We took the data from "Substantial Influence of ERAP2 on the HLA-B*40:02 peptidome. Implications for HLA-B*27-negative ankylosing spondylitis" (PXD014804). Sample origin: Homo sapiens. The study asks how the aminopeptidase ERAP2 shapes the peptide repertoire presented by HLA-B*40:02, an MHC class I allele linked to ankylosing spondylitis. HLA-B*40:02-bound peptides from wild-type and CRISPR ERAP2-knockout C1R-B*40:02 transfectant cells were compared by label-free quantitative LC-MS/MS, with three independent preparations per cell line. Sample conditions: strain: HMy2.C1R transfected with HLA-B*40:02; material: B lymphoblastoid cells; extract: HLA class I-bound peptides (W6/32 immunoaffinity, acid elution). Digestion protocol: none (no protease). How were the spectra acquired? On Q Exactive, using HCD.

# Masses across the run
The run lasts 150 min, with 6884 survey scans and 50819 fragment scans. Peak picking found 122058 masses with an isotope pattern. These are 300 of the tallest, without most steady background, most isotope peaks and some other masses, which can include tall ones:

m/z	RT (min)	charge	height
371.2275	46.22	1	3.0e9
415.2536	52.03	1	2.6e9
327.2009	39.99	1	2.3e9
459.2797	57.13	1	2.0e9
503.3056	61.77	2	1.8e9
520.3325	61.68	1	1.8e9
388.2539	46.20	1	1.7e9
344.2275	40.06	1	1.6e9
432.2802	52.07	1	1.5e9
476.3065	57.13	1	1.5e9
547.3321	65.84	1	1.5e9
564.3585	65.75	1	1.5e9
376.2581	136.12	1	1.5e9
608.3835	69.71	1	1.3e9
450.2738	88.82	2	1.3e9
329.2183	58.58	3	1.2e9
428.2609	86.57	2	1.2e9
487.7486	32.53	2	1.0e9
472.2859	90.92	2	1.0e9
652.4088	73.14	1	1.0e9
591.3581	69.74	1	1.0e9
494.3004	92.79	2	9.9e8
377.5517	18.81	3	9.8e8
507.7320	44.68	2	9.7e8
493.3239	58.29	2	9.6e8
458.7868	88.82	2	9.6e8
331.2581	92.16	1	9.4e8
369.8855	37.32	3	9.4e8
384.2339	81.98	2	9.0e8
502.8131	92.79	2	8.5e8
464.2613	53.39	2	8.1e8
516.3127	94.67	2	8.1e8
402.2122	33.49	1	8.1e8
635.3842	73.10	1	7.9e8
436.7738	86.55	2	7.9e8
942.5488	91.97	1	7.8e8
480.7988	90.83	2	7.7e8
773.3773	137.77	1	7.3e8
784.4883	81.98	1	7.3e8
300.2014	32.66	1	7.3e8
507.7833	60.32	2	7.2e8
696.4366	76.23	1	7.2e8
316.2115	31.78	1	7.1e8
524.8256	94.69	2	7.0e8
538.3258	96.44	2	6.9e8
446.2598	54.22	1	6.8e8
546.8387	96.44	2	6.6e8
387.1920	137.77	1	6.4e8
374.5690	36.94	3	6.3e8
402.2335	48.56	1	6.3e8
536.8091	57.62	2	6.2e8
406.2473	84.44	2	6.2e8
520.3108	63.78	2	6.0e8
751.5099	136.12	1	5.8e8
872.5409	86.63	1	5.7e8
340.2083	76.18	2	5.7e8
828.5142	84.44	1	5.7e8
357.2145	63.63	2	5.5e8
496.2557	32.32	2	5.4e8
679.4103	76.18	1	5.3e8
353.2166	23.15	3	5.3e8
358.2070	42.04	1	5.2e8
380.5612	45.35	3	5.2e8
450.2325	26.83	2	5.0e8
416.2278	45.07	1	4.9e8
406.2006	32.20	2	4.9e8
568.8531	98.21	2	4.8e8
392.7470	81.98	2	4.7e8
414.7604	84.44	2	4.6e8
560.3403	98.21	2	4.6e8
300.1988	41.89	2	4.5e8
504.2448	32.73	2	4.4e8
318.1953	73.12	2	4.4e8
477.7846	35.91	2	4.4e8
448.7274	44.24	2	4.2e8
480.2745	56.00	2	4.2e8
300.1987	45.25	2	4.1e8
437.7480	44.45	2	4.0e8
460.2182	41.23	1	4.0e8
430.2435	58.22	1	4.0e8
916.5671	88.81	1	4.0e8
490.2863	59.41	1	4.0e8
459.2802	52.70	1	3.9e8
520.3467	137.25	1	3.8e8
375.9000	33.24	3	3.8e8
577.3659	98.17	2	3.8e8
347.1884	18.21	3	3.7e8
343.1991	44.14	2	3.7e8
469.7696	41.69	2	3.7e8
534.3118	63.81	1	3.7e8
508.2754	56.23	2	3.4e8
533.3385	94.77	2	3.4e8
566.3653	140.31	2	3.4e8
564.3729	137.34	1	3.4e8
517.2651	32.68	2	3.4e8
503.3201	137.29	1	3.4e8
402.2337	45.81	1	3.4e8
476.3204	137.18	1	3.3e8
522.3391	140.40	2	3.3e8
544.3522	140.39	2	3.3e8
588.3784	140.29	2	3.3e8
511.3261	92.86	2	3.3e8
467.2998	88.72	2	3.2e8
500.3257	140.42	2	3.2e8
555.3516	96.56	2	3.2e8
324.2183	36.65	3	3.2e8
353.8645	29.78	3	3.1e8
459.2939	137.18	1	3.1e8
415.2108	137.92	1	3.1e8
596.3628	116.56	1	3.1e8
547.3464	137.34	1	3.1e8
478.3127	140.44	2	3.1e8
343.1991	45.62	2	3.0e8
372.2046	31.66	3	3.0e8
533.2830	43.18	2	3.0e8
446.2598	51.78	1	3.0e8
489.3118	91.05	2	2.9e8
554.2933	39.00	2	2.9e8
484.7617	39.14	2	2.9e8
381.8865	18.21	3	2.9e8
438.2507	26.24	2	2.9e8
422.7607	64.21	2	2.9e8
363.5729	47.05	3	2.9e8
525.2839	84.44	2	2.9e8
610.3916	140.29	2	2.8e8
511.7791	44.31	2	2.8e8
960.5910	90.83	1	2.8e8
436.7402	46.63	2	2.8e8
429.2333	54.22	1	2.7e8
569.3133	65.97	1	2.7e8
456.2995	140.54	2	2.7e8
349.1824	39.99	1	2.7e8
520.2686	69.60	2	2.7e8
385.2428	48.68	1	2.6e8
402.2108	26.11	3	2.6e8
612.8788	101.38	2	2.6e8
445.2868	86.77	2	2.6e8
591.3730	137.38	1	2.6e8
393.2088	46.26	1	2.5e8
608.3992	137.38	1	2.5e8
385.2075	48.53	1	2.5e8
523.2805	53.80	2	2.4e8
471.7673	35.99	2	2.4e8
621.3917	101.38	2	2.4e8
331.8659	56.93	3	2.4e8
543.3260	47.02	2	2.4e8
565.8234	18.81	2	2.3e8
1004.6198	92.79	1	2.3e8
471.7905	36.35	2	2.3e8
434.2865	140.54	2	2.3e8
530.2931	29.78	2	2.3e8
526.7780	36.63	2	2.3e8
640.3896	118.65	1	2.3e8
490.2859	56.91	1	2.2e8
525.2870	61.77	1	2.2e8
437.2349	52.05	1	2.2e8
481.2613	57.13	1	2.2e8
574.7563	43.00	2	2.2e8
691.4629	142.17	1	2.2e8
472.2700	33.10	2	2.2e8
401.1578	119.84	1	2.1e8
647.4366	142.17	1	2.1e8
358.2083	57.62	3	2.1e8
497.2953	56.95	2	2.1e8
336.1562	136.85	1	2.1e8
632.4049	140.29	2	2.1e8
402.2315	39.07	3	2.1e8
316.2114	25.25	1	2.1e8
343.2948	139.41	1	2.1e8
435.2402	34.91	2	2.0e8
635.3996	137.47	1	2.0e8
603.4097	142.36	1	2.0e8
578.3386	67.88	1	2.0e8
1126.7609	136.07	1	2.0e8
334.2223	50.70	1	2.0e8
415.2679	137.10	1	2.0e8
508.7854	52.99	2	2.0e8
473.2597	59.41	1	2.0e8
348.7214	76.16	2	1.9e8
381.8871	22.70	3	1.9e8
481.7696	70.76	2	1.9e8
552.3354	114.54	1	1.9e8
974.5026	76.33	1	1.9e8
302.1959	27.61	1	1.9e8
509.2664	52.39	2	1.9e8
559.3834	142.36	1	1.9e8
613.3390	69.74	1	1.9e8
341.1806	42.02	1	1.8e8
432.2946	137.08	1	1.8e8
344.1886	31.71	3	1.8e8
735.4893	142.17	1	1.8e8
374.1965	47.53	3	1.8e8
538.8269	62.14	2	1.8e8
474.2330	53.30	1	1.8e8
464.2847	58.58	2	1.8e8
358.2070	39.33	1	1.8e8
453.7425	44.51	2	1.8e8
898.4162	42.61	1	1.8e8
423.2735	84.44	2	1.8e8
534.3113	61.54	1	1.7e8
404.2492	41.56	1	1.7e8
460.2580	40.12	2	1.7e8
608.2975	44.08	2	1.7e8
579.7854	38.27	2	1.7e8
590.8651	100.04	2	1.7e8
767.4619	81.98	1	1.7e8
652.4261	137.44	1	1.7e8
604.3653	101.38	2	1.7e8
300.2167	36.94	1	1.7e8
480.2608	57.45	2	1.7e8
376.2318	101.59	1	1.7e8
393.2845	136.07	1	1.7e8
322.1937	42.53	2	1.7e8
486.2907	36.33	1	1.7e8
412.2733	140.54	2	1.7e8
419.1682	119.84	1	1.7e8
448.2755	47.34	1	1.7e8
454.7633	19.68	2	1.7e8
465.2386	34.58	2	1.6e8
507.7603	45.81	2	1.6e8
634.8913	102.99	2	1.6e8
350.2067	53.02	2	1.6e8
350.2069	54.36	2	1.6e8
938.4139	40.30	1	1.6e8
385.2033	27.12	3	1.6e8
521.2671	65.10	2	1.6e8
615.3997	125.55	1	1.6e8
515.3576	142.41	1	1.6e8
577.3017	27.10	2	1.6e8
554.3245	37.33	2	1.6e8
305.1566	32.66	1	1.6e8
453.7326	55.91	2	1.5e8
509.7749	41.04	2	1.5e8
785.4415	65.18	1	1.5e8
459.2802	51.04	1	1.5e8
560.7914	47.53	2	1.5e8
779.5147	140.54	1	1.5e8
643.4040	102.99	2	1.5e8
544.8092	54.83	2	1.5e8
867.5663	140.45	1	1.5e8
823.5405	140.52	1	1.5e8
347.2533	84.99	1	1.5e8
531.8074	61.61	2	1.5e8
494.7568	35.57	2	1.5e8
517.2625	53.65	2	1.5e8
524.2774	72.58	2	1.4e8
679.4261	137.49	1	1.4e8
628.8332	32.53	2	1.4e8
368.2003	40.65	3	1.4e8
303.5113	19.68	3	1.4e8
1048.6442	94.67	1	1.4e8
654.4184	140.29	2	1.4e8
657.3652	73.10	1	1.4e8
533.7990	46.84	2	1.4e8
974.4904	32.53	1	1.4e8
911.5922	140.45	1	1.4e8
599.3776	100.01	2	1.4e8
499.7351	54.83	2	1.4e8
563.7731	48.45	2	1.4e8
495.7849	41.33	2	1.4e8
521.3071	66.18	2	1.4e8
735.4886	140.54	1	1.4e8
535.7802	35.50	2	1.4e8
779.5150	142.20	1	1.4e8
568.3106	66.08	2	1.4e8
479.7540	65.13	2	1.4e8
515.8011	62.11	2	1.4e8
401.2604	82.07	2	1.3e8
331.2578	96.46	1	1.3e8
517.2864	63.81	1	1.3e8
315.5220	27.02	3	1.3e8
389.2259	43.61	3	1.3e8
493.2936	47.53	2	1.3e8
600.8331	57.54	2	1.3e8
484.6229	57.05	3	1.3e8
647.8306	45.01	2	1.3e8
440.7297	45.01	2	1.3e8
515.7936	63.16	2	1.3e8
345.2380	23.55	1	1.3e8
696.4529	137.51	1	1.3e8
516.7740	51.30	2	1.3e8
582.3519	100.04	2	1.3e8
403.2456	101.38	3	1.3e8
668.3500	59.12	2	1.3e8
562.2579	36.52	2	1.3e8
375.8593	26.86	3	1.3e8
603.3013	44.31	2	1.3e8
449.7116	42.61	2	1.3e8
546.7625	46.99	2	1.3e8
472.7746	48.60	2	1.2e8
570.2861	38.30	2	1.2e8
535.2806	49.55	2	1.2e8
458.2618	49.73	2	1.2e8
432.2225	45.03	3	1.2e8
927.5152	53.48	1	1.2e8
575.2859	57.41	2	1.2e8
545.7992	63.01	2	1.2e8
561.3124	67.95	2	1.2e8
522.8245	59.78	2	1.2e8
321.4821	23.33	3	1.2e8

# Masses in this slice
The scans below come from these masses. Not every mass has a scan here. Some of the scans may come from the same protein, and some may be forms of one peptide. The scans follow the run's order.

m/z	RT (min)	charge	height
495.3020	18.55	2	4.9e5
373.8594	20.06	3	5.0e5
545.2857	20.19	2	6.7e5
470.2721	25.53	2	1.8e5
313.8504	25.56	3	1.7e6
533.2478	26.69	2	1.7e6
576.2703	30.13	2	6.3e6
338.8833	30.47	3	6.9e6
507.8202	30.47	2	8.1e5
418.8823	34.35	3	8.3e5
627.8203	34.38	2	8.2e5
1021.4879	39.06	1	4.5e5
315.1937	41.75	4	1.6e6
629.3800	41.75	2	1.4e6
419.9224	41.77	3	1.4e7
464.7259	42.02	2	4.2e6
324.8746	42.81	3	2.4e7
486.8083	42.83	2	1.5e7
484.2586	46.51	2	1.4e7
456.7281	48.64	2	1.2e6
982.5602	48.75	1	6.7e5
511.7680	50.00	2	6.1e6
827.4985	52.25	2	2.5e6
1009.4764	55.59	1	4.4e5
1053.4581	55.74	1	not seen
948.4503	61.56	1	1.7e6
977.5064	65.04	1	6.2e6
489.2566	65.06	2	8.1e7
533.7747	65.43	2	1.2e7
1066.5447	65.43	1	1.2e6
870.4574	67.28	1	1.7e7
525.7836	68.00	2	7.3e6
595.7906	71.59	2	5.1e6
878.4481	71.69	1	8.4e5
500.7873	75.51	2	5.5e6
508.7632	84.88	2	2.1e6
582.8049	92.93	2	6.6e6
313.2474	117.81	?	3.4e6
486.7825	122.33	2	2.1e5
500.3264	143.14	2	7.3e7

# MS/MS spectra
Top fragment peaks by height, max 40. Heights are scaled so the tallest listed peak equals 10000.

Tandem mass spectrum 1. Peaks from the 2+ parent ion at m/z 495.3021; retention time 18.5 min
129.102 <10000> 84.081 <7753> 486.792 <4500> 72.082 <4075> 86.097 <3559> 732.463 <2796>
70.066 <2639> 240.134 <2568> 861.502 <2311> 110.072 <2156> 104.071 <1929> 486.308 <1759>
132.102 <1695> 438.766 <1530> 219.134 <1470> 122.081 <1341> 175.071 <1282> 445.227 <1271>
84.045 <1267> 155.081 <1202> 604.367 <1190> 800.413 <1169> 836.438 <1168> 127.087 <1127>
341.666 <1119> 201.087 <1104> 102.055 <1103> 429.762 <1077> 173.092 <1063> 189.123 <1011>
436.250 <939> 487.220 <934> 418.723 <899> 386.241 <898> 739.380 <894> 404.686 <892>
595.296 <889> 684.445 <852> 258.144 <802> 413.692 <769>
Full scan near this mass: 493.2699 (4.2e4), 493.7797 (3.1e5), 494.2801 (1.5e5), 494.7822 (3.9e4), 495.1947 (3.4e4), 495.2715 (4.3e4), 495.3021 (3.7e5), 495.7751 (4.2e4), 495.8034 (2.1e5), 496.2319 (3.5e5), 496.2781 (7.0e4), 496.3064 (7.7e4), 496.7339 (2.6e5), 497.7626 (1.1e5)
Best candidate: KEKGKISSL
Reliability: favoured
Competing matches: KEKGKSISL - outside chance
More than one sequence is compatible with the scan.
Annotated peaks under the best match: y1 132.10; y2 219.13; y6 604.37; y7 732.46; y8 861.50; b2 258.14; b3 386.24; b6 684.45; b8(2+) 429.76; b2-18 240.13; parent-17(2+) 486.79; E-18 immonium 84.05; K-17 immonium 84.08; L/I immonium 86.10; E immonium 102.06

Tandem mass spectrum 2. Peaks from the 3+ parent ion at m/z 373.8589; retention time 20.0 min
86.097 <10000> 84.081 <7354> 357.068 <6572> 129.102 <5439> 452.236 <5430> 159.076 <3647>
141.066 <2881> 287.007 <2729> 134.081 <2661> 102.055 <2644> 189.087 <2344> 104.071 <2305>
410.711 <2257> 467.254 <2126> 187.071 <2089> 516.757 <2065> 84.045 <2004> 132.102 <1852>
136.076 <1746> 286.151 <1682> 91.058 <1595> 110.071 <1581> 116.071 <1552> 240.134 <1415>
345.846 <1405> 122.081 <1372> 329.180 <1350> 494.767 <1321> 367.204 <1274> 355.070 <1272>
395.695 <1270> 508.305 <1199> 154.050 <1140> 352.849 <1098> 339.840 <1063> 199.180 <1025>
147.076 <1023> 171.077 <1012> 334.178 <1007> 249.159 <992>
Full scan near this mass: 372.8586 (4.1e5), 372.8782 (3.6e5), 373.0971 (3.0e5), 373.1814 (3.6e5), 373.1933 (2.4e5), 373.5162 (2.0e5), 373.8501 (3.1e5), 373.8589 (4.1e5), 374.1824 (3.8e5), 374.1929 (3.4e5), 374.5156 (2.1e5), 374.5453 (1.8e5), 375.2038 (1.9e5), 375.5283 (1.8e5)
Best candidate: GEIYNHKKM
Reliability: probable
Annotated peaks: y5(2+) 329.18; y6(2+) 410.71; y7(2+) 467.25; b2 187.07; a2 159.08; E-18 immonium 84.05; K-17 immonium 84.08; L/I immonium 86.10; E immonium 102.06; H immonium 110.07; Y immonium 136.08

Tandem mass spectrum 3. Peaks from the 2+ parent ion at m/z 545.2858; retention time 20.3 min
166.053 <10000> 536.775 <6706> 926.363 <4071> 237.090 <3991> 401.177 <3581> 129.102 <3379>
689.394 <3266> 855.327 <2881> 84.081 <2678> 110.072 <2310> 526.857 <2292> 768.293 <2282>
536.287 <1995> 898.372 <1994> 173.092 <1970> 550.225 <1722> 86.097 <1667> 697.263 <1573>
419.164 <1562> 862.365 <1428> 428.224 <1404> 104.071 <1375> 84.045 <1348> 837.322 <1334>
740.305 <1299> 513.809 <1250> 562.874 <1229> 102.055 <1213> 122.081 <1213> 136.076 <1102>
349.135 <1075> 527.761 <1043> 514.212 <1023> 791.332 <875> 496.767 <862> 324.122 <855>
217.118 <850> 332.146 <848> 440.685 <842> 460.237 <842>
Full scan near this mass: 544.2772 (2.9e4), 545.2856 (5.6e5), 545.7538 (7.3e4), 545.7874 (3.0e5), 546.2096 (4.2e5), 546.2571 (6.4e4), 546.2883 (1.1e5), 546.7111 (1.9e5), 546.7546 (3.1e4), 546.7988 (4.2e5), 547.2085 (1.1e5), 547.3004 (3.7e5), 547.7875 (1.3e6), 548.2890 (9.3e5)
Best candidate: unassigned

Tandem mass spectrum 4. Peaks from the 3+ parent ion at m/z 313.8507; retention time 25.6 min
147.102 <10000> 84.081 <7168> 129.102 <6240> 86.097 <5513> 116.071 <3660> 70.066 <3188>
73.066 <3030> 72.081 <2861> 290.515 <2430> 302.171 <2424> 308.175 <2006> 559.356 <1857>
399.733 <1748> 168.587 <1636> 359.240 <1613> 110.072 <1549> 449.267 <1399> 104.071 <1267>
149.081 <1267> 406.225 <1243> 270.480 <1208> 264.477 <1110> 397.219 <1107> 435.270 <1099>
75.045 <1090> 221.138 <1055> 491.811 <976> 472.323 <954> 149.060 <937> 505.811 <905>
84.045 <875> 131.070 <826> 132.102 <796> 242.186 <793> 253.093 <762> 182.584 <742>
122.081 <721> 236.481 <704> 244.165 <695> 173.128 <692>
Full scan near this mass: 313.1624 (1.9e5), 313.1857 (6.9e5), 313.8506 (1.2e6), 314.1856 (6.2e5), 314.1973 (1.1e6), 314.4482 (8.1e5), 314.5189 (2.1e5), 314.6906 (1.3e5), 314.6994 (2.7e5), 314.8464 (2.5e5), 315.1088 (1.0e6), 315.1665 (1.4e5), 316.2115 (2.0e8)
Best candidate: KDHSIRAL
Reliability: secure
Annotated peaks: y1 132.10; y3 359.24; y4 472.32; y5 559.36; y7(2+) 406.23; y7-18(2+) 397.22; b3-17(2+) 182.58; parent-17(3+) 308.18; K-17 immonium 84.08; L/I immonium 86.10; H immonium 110.07

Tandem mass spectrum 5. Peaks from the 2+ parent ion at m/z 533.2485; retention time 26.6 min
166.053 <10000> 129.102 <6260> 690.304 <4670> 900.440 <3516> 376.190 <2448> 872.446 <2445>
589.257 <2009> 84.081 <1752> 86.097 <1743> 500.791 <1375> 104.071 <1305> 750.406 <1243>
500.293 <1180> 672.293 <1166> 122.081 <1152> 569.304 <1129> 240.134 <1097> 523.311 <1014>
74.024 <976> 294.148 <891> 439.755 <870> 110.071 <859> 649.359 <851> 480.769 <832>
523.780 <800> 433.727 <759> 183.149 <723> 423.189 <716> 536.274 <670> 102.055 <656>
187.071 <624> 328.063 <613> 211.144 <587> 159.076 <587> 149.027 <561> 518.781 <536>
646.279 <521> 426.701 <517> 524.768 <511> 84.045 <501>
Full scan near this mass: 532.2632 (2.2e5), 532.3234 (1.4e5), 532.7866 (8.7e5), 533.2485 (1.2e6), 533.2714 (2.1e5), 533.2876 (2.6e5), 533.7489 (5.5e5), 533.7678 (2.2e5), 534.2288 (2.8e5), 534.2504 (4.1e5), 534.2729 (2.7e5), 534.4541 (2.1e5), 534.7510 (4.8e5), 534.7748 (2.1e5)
Best candidate: RETSDTPIM[+15.9949]
Reliability: probable
Annotated peaks: y1 166.05; y3 376.19; b5 589.26; b6 690.30; b8 900.44; b6-18 672.29; a8 872.45; PI-28 internal 183.15; PI internal 211.14; E-18 immonium 84.05; L/I immonium 86.10; E immonium 102.06
Another precursor seems to contribute: GEKTLIEKM[+15.9949]/2 at m/z 532.79, with b2 187.07; y2 294.15; y3 423.19; y4 536.27; y5 649.36; y6 750.41

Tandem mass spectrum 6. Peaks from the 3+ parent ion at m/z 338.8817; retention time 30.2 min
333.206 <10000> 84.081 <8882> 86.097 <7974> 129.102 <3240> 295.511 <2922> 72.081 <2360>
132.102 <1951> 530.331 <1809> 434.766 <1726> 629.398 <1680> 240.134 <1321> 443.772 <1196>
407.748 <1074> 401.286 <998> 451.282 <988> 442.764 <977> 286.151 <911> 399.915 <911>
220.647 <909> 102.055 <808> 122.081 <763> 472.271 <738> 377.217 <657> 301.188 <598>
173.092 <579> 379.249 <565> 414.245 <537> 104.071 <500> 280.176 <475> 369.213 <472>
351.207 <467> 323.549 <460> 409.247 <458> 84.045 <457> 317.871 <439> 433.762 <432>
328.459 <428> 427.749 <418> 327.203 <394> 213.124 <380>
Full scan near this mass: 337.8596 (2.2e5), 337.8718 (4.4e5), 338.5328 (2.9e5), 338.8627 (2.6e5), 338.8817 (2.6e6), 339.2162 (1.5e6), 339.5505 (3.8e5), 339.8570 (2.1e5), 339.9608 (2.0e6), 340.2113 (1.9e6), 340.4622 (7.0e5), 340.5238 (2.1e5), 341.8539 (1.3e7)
Best candidate: KEKVERIL
Reliability: secure
Annotated peaks: y1 132.10; y3 401.29; y4 530.33; y5 629.40; y6(2+) 379.25; y7(2+) 443.77; y7-18(2+) 434.77; b2-18 240.13; b3-17 369.21; b6-17(2+) 377.22; b7-17(2+) 433.76; parent-17(3+) 333.21; ER internal 286.15; V immonium 72.08; E-18 immonium 84.05; K-17 immonium 84.08; L/I immonium 86.10; E immonium 102.06

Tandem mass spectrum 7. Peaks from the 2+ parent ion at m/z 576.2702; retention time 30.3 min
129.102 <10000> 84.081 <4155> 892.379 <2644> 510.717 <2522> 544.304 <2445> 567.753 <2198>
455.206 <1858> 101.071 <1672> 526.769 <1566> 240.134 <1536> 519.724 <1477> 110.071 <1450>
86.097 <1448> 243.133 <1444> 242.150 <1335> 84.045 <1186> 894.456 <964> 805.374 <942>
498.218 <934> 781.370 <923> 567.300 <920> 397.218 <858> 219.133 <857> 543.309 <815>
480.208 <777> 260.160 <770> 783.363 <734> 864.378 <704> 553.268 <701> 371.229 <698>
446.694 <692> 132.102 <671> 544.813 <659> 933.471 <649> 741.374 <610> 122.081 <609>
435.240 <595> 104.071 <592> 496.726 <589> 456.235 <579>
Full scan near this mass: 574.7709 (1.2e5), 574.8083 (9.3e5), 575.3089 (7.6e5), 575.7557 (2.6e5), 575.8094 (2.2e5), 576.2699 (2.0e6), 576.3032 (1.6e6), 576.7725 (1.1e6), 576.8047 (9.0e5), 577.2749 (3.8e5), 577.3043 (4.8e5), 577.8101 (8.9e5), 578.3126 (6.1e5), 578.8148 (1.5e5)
Best candidate: [-17.0265]-QEKEEQHQL
Reliability: secure
Annotated peaks: y1 132.10; y2 260.16; y3 397.22; y6 783.36; y7(2+) 456.24; b4 498.22; b7 892.38; b7(2+) 446.69; b8(2+) 510.72; y2-18 242.15; y2-17 243.13; b4-18 480.21; a1 84.05; parent-17(2+) 567.75; K-17 immonium 84.08; L/I immonium 86.10; Q immonium 101.07; H immonium 110.07
Another precursor seems to contribute: KEISEAM[+15.9949]KSL/2 at m/z 576.30, with y2 219.13; b3 371.23; b7 805.37; y8 894.46; b8 933.47

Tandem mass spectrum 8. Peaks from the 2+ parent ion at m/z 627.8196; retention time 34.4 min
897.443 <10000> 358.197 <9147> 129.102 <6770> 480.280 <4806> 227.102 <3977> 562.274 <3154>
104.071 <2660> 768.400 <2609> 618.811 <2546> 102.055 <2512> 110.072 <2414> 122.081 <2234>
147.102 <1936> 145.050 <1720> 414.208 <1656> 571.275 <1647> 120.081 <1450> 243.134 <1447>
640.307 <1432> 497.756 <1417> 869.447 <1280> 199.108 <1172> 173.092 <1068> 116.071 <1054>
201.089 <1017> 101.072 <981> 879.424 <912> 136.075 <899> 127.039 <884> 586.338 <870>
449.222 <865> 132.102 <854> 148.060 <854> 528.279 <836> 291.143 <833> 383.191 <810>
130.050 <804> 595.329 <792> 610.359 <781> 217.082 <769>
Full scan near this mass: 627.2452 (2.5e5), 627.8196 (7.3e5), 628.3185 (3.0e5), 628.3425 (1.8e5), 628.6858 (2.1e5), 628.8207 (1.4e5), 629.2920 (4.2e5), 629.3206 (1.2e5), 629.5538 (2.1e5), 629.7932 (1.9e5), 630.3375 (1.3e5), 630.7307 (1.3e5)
Best candidate: REQPEKEPEL
Reliability: secure
Annotated peaks: y1 132.10; y3 358.20; b3 414.21; b5 640.31; b6 768.40; b7 897.44; b7(2+) 449.22; b8(2+) 497.76; b9(2+) 562.27; y2-18 243.13; b7-18 879.42; a7 869.45; parent-18(2+) 618.81; PE-28 internal 199.11; PE internal 227.10; Q immonium 101.07; E immonium 102.06

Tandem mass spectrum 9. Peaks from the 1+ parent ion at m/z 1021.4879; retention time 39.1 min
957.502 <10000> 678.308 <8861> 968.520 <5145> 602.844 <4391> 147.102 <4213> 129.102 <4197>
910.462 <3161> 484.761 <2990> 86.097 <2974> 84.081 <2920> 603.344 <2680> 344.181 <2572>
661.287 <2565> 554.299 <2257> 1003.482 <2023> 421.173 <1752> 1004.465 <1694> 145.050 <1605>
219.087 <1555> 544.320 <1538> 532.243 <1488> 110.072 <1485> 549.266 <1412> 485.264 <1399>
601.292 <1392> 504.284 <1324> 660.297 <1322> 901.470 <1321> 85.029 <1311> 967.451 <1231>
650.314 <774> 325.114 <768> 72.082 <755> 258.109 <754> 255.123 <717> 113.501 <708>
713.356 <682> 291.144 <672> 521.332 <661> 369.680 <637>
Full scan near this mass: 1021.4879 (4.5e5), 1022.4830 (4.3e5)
Best candidate: KEYQEPEV
Reliability: probable
Annotated peaks: y3 344.18; y5 601.29; b4 549.27; b5 678.31; b4-17 532.24; b5-18 660.30; b5-17 661.29; a5 650.31; parent-18 1003.48; parent-17 1004.47; EYQ internal 421.17; V immonium 72.08; K-17 immonium 84.08

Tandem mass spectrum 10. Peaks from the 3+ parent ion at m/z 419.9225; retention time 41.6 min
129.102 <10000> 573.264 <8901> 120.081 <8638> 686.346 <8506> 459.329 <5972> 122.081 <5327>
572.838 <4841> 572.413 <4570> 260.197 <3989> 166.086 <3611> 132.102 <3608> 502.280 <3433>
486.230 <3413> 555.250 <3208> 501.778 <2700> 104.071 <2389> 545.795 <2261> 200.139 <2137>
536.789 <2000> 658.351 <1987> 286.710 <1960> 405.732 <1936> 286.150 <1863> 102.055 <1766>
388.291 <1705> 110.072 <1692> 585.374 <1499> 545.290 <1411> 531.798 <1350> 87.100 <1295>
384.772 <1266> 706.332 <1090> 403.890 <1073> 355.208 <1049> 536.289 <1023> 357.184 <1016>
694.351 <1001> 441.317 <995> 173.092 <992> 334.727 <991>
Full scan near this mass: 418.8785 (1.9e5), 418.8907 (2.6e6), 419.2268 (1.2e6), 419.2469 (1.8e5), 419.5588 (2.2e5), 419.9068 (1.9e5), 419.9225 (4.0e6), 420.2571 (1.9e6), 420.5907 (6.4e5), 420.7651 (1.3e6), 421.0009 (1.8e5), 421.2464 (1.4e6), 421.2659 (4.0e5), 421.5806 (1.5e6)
Best candidate: REAESLIAKKI
Reliability: secure
Annotated peaks: y1 132.10; y2 260.20; y3 388.29; y4 459.33; y5 572.41; y5(2+) 286.71; b2 286.15; b3 357.18; b4 486.23; b5 573.26; b6 686.35; y4-18 441.32; b5-18 555.25; a6 658.35; AK internal 200.14; E immonium 102.06

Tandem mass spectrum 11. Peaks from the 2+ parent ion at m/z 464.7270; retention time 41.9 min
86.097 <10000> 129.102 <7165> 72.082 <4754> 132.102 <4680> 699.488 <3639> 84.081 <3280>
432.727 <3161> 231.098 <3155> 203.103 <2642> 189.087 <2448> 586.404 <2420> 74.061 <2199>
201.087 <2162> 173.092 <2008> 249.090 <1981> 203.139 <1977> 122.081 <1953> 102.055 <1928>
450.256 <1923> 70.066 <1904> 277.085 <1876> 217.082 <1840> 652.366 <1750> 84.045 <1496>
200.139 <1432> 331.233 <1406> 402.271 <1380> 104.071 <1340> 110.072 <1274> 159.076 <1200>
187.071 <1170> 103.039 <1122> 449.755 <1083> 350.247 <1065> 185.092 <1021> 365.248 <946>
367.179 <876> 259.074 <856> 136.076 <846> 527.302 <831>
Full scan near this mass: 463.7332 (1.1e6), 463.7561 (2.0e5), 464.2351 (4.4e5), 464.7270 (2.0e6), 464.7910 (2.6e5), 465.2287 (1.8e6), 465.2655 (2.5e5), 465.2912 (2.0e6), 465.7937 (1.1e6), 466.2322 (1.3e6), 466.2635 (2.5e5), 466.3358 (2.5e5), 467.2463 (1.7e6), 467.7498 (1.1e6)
Best candidate: M[+15.9949]ESYAKAL
Reliability: secure
Annotated peaks: y1 132.10; y2 203.14; y3 331.23; y4 402.27; y6 652.37; b2 277.09; b2-18 259.07; a2 249.09; parent-64(2+) 432.73; E-18 immonium 84.05; K-17 immonium 84.08; L/I immonium 86.10; E immonium 102.06; Y immonium 136.08

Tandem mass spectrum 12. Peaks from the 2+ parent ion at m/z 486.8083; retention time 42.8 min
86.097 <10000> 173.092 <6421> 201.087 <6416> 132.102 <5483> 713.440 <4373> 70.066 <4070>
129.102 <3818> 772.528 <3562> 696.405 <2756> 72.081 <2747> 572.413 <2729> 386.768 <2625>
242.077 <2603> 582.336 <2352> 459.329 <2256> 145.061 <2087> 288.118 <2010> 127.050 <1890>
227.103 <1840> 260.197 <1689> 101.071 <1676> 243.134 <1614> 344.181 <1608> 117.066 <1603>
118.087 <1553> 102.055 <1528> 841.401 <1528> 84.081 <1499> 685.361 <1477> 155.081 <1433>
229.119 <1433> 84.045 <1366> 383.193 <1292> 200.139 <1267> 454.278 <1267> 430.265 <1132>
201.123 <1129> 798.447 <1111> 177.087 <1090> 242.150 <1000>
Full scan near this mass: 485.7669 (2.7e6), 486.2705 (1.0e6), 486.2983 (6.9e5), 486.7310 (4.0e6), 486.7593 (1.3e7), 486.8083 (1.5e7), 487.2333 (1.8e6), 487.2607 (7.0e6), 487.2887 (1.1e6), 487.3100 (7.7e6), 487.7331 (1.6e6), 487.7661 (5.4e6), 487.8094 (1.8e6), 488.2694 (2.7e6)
Against scan 10, the neutral mass is about 285.14 Da lighter. Shared peaks include that scan's y1, y2, y4 and y5. Shifted by that mass: scan 10's b4 to 201.09 (b2 here), b5 to 288.12 (b3 here).
Best candidate: AESLIAKKI
Reliability: secure
Annotated peaks: y1 132.10; y2 260.20; y4 459.33; y5 572.41; y7 772.53; y7(2+) 386.77; b2 201.09; b3 288.12; b4-18 383.19; a2 173.09; AK internal 200.14; SL internal 201.12; E-18 immonium 84.05; K-17 immonium 84.08; L/I immonium 86.10; E immonium 102.06

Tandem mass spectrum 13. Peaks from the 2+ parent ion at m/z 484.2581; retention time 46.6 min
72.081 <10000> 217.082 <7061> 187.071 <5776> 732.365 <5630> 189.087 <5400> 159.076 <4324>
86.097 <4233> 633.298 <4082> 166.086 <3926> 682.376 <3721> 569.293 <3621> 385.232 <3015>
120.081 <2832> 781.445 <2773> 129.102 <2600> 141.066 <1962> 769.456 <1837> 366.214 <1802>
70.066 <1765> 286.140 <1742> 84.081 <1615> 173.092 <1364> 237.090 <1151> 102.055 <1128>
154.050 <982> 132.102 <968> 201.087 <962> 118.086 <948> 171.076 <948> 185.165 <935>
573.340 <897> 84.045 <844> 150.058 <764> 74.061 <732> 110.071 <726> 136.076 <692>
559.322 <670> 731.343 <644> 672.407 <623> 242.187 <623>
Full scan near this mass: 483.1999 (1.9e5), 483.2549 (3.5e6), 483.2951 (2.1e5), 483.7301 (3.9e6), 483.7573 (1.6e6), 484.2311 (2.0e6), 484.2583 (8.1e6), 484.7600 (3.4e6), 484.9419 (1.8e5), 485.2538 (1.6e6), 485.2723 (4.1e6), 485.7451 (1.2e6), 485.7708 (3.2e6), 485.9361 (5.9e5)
Best candidate: GEVLKSSTF
Reliability: uncertain
Competing matches: GEVIKSSTF - uncertain
The I/L forms fit the peaks equally well.
Annotated peaks under the best match: y1 166.09; y5 569.29; y6 682.38; y7 781.45; b2 187.07; b3 286.14; a2 159.08; ST-18 internal 171.08; ST internal 189.09; LK internal 242.19; V immonium 72.08; T immonium 74.06; E-18 immonium 84.05; K-17 immonium 84.08; L/I immonium 86.10; E immonium 102.06; F immonium 120.08

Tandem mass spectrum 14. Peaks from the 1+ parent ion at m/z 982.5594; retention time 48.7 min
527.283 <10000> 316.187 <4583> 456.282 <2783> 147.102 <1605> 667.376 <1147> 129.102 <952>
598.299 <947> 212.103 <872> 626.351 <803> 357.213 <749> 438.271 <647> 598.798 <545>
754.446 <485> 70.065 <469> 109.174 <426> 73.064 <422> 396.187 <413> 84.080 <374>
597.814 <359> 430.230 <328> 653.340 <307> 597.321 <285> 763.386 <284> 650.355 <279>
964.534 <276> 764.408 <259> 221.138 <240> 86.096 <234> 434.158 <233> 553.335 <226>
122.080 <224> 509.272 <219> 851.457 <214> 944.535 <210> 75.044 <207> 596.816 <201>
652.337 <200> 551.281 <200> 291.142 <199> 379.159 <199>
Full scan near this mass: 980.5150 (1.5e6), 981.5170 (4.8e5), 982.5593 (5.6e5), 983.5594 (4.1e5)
Best candidate: VEKVPNPSL
Reliability: secure
Annotated peaks: y3 316.19; y4 430.23; y5 527.28; y6 626.35; y7 754.45; b3 357.21; b4 456.28; b5 553.34; b6 667.38; b8 851.46; y5-18 509.27; b4-18 438.27; b6-17 650.36; PN internal 212.10; PNPS internal 396.19; P immonium 70.07; K-17 immonium 84.08; L/I immonium 86.10

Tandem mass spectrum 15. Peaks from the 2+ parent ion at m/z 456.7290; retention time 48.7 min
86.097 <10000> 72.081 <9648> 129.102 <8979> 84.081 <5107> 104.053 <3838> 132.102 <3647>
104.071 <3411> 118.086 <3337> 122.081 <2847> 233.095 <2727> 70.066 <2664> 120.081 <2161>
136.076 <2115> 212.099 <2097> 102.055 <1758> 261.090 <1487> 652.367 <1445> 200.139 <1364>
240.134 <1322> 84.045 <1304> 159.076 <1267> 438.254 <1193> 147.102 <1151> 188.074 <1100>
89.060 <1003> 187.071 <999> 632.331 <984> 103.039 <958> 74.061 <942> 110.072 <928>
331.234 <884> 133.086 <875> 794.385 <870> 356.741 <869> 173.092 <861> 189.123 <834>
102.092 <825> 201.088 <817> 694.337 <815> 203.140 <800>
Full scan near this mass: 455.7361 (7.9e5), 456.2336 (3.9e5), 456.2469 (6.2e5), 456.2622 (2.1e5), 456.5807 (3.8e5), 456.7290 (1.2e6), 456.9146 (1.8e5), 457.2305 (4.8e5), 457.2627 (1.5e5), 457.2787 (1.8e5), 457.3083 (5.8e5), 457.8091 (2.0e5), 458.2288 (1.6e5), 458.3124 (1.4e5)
Relative to scan 11, this peptide measures about 16.00 Da lighter. Recurring here: that scan's y1, y2, y3 and y6. Shifted by that mass: scan 11's b2 to 261.09.
Best candidate: MESYAKAL
Reliability: probable
Annotated peaks: y1 132.10; y2 203.14; y3 331.23; y6 652.37; b2 261.09; a2 233.10; E-18 immonium 84.05; K-17 immonium 84.08; L/I immonium 86.10; E immonium 102.06; M immonium 104.05; Y immonium 136.08

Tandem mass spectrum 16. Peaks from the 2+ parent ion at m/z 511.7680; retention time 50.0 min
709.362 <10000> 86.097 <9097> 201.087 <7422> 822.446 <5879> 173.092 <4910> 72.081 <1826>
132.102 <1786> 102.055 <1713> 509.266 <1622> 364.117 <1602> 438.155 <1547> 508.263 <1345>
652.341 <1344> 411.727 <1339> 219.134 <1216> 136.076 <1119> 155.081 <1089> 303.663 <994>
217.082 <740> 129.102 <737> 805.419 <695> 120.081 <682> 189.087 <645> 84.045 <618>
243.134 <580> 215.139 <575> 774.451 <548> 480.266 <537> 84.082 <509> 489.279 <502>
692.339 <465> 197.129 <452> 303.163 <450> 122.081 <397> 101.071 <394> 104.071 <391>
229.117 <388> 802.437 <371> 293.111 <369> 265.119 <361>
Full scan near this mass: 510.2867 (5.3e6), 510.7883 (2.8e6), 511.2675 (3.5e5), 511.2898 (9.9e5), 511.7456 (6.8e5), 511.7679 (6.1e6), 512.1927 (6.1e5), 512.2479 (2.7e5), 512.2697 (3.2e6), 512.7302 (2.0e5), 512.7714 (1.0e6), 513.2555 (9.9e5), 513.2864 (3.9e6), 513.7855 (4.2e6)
Best candidate: AEIGYRNSL
Reliability: secure
Annotated peaks: y1 132.10; y2 219.13; y4 489.28; y5 652.34; y6 709.36; y7 822.45; y7(2+) 411.73; b2 201.09; y6-17 692.34; y7-17 805.42; a2 173.09; EI-28 internal 215.14; EI internal 243.13; E-18 immonium 84.05; L/I immonium 86.10; E immonium 102.06; Y immonium 136.08

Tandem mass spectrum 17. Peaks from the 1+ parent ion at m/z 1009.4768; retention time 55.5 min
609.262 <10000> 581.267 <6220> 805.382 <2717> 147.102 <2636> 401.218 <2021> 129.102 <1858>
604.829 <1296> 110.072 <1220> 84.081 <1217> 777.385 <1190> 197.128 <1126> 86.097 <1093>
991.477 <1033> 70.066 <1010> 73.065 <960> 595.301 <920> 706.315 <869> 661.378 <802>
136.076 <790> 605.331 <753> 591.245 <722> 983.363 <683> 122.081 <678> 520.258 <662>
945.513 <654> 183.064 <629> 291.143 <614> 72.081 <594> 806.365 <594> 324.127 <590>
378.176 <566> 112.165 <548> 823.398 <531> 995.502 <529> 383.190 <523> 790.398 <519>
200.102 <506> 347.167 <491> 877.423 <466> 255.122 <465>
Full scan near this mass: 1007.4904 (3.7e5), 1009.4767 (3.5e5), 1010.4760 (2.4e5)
Best candidate: GEVEGHPVW
Reliability: secure
Annotated peaks: y3 401.22; y5 595.30; b6 609.26; b7 706.32; b8 805.38; a6 581.27; a8 777.39; PV internal 197.13; P immonium 70.07; V immonium 72.08; H immonium 110.07

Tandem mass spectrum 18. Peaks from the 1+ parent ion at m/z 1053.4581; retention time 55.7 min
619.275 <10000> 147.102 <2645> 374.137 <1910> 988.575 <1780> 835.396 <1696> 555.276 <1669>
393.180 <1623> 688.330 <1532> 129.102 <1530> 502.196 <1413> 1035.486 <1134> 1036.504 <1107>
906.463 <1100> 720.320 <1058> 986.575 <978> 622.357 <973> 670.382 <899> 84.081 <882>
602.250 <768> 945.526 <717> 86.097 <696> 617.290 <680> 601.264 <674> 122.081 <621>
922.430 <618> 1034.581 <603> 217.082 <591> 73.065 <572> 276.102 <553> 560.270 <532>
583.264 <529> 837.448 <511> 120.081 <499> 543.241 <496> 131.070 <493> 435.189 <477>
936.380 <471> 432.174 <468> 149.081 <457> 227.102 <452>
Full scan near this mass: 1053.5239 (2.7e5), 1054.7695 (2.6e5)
Best candidate: GEFTPEM[+15.9949]QV
Reliability: secure
Annotated peaks: y3 393.18; y5 619.28; y6 720.32; b4 435.19; b8 936.38; y5-64 555.28; y5-18 601.26; y5-17 602.25; PEM[+15.9949] internal 374.14; PEM[+15.9949]Q internal 502.20; F immonium 120.08

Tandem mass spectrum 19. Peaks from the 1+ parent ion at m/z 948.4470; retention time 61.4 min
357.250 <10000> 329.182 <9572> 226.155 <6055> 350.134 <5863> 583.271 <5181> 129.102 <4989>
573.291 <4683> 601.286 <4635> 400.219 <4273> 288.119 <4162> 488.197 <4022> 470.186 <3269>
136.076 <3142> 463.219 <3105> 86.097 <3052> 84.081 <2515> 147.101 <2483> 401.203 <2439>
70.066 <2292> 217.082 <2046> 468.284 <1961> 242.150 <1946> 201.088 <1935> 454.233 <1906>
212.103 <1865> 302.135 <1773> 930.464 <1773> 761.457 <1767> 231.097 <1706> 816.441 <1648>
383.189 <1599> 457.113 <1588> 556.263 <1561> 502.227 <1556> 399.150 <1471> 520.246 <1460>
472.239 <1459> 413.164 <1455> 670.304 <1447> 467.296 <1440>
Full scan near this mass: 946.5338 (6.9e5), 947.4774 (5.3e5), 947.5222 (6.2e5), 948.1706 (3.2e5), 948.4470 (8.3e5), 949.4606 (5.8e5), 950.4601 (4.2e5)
Best candidate: SEAEALSEI
Reliability: uncertain
Competing matches: AETEGISEL - outside chance
More than one sequence is compatible with the scan.
Annotated peaks under the best match: b2 217.08; b3 288.12; b5 488.20; b6 601.29; b4-18 399.15; b5-18 470.19; b6-18 583.27; b7-18 670.30; a6 573.29; EALS internal 401.20; L/I immonium 86.10

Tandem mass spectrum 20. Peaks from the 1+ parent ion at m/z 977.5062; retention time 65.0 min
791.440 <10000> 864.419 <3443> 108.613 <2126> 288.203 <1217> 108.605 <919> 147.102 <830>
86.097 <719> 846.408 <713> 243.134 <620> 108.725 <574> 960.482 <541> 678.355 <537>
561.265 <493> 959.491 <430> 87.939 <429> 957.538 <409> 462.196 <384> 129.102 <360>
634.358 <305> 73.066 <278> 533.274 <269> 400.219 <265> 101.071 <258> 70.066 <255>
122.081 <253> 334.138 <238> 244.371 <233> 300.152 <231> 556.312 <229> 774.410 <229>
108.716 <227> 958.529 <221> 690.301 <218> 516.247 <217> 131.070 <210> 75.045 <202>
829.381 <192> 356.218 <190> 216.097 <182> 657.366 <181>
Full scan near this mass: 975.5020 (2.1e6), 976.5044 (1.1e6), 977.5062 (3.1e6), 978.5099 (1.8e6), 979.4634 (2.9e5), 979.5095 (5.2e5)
Best candidate: ADFAGVERL
Reliability: secure
Annotated peaks: y2 288.20; y7 791.44; b3 334.14; b5 462.20; b6 561.27; b7 690.30; b8 846.41; y5-17 556.31; y7-17 774.41; b8-17 829.38; a6 533.27; parent-18 959.49; parent-17 960.48; L/I immonium 86.10

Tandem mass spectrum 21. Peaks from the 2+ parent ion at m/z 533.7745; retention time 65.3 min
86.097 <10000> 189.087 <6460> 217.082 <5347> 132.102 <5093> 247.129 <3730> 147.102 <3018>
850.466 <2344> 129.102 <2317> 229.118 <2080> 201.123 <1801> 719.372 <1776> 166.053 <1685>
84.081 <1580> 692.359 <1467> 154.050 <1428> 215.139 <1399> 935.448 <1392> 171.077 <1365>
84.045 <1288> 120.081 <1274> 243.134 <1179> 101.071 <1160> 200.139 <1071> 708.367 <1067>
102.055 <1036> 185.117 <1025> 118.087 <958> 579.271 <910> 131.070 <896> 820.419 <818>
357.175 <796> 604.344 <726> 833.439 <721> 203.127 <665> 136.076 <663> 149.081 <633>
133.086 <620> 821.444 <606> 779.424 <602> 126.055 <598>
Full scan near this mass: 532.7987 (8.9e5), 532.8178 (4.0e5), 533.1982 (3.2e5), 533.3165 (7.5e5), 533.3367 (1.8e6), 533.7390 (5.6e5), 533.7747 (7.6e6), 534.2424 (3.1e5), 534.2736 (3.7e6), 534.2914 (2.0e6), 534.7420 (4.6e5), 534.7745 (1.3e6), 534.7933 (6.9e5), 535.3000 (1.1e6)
Best candidate: SEAKYLQDL
Reliability: secure
Annotated peaks: y1 132.10; y2 247.13; y6 779.42; y7 850.47; b2 217.08; b5 579.27; b6 692.36; b7 820.42; b8 935.45; y2-18 229.12; y3-18 357.18; y7-17 833.44; a2 189.09; AK internal 200.14; E-18 immonium 84.05; K-17 immonium 84.08; L/I immonium 86.10; Q immonium 101.07; E immonium 102.06; Y immonium 136.08

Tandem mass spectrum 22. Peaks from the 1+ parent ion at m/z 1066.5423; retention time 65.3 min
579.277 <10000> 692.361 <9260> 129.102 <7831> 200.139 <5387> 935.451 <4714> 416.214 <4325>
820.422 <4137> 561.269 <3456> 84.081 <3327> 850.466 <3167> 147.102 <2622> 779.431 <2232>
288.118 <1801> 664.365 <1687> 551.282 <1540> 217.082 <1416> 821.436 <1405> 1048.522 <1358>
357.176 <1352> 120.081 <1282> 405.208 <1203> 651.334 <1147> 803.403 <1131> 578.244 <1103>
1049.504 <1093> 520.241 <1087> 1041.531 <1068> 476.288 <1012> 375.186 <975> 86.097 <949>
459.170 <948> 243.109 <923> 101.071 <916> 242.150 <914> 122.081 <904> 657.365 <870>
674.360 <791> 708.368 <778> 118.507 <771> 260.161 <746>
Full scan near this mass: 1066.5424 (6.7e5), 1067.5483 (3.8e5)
Same neutral mass as scan 21, at another charge and at about the same time. The peaks in common include that scan's b2, b5, b6, b7, b8, y6 and y7.
Best candidate: SEAKYLQDL
Reliability: secure
Annotated peaks: y3 375.19; y5 651.33; y6 779.43; y7 850.47; b2 217.08; b3 288.12; b4 416.21; b5 579.28; b6 692.36; b7 820.42; b8 935.45; y3-18 357.18; b5-18 561.27; a5 551.28; a6 664.37; parent-18 1048.52; AK internal 200.14; LQ internal 242.15; AKYL internal 476.29; YLQD internal 520.24; K-17 immonium 84.08; L/I immonium 86.10; Q immonium 101.07

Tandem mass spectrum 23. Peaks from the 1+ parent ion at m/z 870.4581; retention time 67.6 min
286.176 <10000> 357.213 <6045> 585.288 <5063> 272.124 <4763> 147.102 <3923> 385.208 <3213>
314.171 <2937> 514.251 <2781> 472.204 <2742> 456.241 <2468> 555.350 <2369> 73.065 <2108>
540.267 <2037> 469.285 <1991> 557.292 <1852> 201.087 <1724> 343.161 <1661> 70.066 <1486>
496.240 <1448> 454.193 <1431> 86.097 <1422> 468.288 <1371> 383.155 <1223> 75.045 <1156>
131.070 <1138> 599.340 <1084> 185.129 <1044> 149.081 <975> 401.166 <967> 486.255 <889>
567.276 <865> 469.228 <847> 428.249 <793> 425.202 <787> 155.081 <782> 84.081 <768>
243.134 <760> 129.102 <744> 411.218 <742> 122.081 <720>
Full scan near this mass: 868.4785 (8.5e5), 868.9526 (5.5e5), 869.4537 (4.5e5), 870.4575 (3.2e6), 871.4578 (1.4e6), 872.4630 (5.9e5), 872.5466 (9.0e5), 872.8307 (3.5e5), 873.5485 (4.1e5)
Best candidate: ALEEAAGPL
Reliability: probable
Annotated peaks: y3 286.18; y4 357.21; y5 428.25; y6 557.29; b2 185.13; b3 314.17; b5 514.25; b6 585.29; b4-18 425.20; b5-18 496.24; b6-18 567.28; a5 486.26; GP internal 155.08; EA internal 201.09; LE internal 243.13; EAA internal 272.12; EEAA internal 401.17; P immonium 70.07; L/I immonium 86.10

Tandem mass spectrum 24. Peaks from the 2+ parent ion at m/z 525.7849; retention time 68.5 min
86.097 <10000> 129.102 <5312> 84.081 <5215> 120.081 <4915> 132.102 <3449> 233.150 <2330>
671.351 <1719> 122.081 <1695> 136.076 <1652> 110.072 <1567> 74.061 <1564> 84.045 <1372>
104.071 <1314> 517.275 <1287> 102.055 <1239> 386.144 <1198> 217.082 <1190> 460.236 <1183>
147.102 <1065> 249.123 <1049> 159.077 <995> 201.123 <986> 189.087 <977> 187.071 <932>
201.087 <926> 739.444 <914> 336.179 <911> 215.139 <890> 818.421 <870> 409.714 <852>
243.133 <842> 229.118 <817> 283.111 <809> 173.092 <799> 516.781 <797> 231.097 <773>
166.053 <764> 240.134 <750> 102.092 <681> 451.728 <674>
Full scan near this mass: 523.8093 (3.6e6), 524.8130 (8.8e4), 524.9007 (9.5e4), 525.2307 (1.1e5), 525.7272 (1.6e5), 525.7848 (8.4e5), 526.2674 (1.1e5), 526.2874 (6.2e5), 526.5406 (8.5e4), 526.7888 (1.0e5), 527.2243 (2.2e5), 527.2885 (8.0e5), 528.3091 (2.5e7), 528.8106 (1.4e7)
Best candidate: KEIYHFTL
Reliability: secure
Annotated peaks: y1 132.10; y2 233.15; y4 517.28; b5 671.35; b5(2+) 336.18; b6 818.42; b6(2+) 409.71; b7(2+) 460.24; y2-18 215.14; b2-18 240.13; b7-17(2+) 451.73; parent-18(2+) 516.78; EI internal 243.13; FT internal 249.12; T immonium 74.06; E-18 immonium 84.05; K-17 immonium 84.08; L/I immonium 86.10; E immonium 102.06; H immonium 110.07; F immonium 120.08; Y immonium 136.08

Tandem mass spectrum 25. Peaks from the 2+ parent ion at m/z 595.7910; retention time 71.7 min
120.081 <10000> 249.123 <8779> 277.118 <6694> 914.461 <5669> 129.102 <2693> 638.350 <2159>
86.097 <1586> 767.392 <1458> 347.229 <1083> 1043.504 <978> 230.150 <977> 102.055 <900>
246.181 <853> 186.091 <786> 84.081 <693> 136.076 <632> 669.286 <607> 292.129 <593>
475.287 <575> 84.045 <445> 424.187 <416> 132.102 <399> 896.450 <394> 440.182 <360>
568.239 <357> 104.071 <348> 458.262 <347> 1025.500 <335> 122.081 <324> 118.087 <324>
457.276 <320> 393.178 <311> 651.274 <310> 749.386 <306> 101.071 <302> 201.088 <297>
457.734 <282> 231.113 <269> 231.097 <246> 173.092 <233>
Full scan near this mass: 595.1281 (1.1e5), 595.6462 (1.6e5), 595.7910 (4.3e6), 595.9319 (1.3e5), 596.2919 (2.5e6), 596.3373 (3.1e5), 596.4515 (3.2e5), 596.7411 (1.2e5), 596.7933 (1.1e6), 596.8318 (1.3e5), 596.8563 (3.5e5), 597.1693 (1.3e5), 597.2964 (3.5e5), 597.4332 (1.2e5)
Best candidate: FEFEYQTKV
Reliability: secure
Annotated peaks: y1 118.09; y2 246.18; y3 347.23; y4 475.29; y5 638.35; y6 767.39; y7 914.46; y7(2+) 457.73; y8 1043.50; b2 277.12; b3 424.19; y4-18 457.28; y4-17 458.26; y6-18 749.39; y7-18 896.45; y8-18 1025.50; a2 249.12; TK internal 230.15; YQ internal 292.13; YQT internal 393.18; FEY internal 440.18; FEYQ internal 568.24; E-18 immonium 84.05; K-17 immonium 84.08; Q immonium 101.07; E immonium 102.06; F immonium 120.08; Y immonium 136.08

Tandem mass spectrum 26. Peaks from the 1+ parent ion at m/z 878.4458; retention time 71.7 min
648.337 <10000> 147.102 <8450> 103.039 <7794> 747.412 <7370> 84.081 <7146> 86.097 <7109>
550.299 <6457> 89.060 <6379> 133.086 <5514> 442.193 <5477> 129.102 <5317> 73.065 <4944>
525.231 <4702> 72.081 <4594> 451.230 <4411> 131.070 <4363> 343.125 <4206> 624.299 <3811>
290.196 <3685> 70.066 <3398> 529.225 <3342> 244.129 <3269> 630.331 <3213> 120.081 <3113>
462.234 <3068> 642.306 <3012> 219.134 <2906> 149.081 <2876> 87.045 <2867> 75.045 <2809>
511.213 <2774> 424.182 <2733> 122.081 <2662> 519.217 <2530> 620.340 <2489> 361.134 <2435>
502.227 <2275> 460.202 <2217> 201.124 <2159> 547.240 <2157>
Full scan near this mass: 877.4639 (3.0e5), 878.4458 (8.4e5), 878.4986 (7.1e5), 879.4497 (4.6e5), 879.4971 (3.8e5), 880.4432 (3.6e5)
Best candidate: SEGSVSLSL
Reliability: secure
Annotated peaks: y2 219.13; b4 361.13; b5 460.20; b6 547.24; y2-18 201.12; b4-18 343.13; b5-18 442.19; b6-18 529.23; b7-18 642.31; GSV internal 244.13; V immonium 72.08; L/I immonium 86.10

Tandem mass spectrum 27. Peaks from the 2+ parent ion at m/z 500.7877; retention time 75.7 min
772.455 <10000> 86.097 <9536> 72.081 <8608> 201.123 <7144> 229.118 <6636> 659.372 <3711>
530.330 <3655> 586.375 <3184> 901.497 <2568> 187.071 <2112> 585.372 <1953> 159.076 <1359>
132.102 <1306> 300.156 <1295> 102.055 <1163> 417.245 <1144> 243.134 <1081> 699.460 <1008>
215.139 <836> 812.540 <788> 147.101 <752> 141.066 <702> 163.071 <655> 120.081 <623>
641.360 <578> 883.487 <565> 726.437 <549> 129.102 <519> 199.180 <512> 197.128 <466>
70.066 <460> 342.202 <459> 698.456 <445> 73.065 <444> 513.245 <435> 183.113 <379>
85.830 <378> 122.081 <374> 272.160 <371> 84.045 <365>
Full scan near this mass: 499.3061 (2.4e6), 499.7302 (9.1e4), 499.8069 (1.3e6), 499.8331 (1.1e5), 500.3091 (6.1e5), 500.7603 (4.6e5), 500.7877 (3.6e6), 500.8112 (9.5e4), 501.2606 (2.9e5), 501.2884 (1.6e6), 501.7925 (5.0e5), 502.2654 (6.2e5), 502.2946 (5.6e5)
Best candidate: VELEIREL
Reliability: secure
Annotated peaks: y1 132.10; y3 417.25; y4 530.33; y5 659.37; y6 772.46; y7 901.50; b2 229.12; b3 342.20; y2-18 243.13; y5-18 641.36; y7-18 883.49; a2 201.12; V immonium 72.08; E-18 immonium 84.05; L/I immonium 86.10; E immonium 102.06

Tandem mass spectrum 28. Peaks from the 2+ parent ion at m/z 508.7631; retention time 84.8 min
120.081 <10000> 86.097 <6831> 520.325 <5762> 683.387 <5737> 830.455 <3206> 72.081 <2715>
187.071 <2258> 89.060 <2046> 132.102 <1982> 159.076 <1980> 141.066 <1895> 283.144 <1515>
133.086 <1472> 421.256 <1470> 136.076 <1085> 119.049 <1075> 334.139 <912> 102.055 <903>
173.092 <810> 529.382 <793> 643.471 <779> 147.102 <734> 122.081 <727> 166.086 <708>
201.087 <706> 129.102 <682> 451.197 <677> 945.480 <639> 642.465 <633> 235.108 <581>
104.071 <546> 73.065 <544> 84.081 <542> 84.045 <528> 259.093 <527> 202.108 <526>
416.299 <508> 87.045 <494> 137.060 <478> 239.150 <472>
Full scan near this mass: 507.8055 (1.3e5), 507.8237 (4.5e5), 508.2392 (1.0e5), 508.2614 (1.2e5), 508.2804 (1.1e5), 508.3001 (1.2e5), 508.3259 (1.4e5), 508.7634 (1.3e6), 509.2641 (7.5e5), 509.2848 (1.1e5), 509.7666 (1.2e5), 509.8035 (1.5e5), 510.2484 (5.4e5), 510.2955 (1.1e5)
Best candidate: ADFYVRVF
Reliability: secure
Annotated peaks: y1 166.09; y3 421.26; y4 520.33; y5 683.39; y6 830.46; y7 945.48; b2 187.07; b3 334.14; a2 159.08; V immonium 72.08; F immonium 120.08; Y immonium 136.08

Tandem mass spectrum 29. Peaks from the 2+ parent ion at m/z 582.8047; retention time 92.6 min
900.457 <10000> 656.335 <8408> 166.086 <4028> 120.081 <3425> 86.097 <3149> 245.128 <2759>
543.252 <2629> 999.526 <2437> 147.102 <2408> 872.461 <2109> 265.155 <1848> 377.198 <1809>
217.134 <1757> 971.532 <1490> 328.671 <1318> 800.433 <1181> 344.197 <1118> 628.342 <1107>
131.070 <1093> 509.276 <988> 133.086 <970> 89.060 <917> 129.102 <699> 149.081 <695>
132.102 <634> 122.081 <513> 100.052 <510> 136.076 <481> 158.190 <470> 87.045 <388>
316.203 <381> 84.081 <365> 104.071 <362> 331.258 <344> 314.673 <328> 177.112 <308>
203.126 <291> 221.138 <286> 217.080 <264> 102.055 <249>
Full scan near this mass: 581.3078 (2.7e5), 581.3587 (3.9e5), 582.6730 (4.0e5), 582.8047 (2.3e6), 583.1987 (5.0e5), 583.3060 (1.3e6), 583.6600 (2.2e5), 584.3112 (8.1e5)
Best candidate: REQEIPFVF
Reliability: secure
Annotated peaks: y1 166.09; y2 265.16; y4 509.28; b4 543.25; b5 656.34; b5(2+) 328.67; b6(2+) 377.20; b7 900.46; b8 999.53; a5 628.34; a7 872.46; a8 971.53; PF-28 internal 217.13; PF internal 245.13; PFV internal 344.20; L/I immonium 86.10; E immonium 102.06; F immonium 120.08

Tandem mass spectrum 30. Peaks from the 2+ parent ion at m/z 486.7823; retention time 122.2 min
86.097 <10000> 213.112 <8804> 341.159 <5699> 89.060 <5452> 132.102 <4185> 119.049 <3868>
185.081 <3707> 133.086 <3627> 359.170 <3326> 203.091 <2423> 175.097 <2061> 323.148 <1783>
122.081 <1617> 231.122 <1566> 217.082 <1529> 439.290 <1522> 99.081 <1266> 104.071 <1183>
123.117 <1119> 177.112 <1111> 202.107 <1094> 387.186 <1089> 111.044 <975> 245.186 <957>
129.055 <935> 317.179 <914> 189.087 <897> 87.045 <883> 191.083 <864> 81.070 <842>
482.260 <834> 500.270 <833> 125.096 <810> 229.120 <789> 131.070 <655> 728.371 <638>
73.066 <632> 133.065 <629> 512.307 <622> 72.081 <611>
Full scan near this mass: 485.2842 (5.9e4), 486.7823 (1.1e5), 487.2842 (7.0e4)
Best candidate: SELGILDLI
Reliability: secure
Annotated peaks: y1 132.10; y2 245.19; b2 217.08; b4 387.19; b5 500.27; b5-18 482.26; a2 189.09; L/I immonium 86.10

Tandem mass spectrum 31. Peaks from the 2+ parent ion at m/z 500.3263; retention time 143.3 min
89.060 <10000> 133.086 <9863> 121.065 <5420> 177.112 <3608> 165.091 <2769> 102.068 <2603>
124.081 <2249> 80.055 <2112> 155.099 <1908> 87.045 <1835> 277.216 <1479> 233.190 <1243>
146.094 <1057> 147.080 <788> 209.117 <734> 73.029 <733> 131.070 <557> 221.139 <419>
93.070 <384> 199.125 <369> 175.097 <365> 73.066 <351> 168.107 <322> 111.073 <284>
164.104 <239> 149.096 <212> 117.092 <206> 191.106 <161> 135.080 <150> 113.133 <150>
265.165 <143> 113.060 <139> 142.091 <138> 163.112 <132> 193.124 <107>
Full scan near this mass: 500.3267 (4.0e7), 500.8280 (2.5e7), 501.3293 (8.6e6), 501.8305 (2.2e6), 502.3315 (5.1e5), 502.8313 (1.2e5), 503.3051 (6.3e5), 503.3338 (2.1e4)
Best candidate: none found

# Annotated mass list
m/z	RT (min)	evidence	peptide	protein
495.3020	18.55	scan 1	KEKGKISSL (uncertain)	EXOC4, if the peptide is right
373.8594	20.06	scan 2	GEIYNHKKM	ASNS
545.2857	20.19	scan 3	no label	-
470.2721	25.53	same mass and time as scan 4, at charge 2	KDHSIRAL	CLASP1
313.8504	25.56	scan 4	KDHSIRAL	CLASP1
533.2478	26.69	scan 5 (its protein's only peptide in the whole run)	RETSDTPIM[+15.9949]	MPHOSPH9 (rests on one peptide)
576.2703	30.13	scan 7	[-17.0265]-QEKEEQHQL	EIF3A
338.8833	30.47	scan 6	KEKVERIL	CCT2
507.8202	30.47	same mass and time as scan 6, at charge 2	KEKVERIL	CCT2
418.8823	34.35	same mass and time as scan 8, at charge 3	REQPEKEPEL	EIF3A
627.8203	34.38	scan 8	REQPEKEPEL	EIF3A
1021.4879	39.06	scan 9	KEYQEPEV	TTK
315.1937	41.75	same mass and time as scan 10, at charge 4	REAESLIAKKI	CCT2
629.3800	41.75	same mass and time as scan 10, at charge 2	REAESLIAKKI	CCT2
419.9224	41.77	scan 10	REAESLIAKKI	CCT2
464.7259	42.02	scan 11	M[+15.9949]ESYAKAL	CCT2
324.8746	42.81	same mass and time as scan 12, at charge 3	AESLIAKKI	CCT2
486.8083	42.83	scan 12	AESLIAKKI	CCT2
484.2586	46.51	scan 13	GEVLKSSTF (I or L uncertain)	SPOP (or a close relative)
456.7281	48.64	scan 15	MESYAKAL	CCT2
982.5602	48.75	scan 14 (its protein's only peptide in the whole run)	VEKVPNPSL	MCRIP1 (rests on one peptide)
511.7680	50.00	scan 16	AEIGYRNSL	TTK
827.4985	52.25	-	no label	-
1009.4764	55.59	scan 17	GEVEGHPVW	NUP93
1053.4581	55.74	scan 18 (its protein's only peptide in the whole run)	GEFTPEM[+15.9949]QV	ASXL2 (rests on one peptide)
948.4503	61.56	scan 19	SEAEALSEI (uncertain)	-
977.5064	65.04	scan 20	ADFAGVERL	CCT2
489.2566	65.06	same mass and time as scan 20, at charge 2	ADFAGVERL	CCT2
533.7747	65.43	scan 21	SEAKYLQDL	HAUS1
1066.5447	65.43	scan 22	SEAKYLQDL	HAUS1
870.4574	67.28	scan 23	ALEEAAGPL	-
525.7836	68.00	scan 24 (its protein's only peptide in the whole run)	KEIYHFTL	COPS4 (rests on one peptide)
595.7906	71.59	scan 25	FEFEYQTKV	ASNS
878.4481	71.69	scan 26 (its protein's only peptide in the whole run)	SEGSVSLSL	REXO4 (rests on one peptide)
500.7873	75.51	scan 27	VELEIREL	TUFM
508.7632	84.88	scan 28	ADFYVRVF	TRMT1
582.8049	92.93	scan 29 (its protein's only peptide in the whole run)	REQEIPFVF	SECISBP2L (rests on one peptide)
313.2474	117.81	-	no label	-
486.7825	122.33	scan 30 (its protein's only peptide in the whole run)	SELGILDLI	AP3S1 (or a close relative) (rests on one peptide)
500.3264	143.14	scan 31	probably a PEG-type polymer or detergent, one of a series with steps of C2H4O	-

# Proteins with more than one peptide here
- Scans 2 and 25: 2 peptides of Asparagine synthetase [glutamine-hydrolyzing] (ASNS, P08243). These scans cover residues 76-84 and 88-96 of its 561 residues.
- Scans 6, 10, 11, 12, 15 and 20: 5 peptides of T-complex protein 1 subunit beta (CCT2, P78371). These scans cover residues 111-121, 276-283, 315-323 and 436-443 of its 535 residues.
- Scans 7 and 8: 2 peptides of Eukaryotic translation initiation factor 3 subunit A (EIF3A, Q14152). These scans cover residues 415-424 and 544-552 of its 1382 residues.
- Scans 9 and 16: 2 peptides of Dual specificity protein kinase TTK (TTK, P33981). These scans cover residues 251-259 and 372-379 of its 857 residues.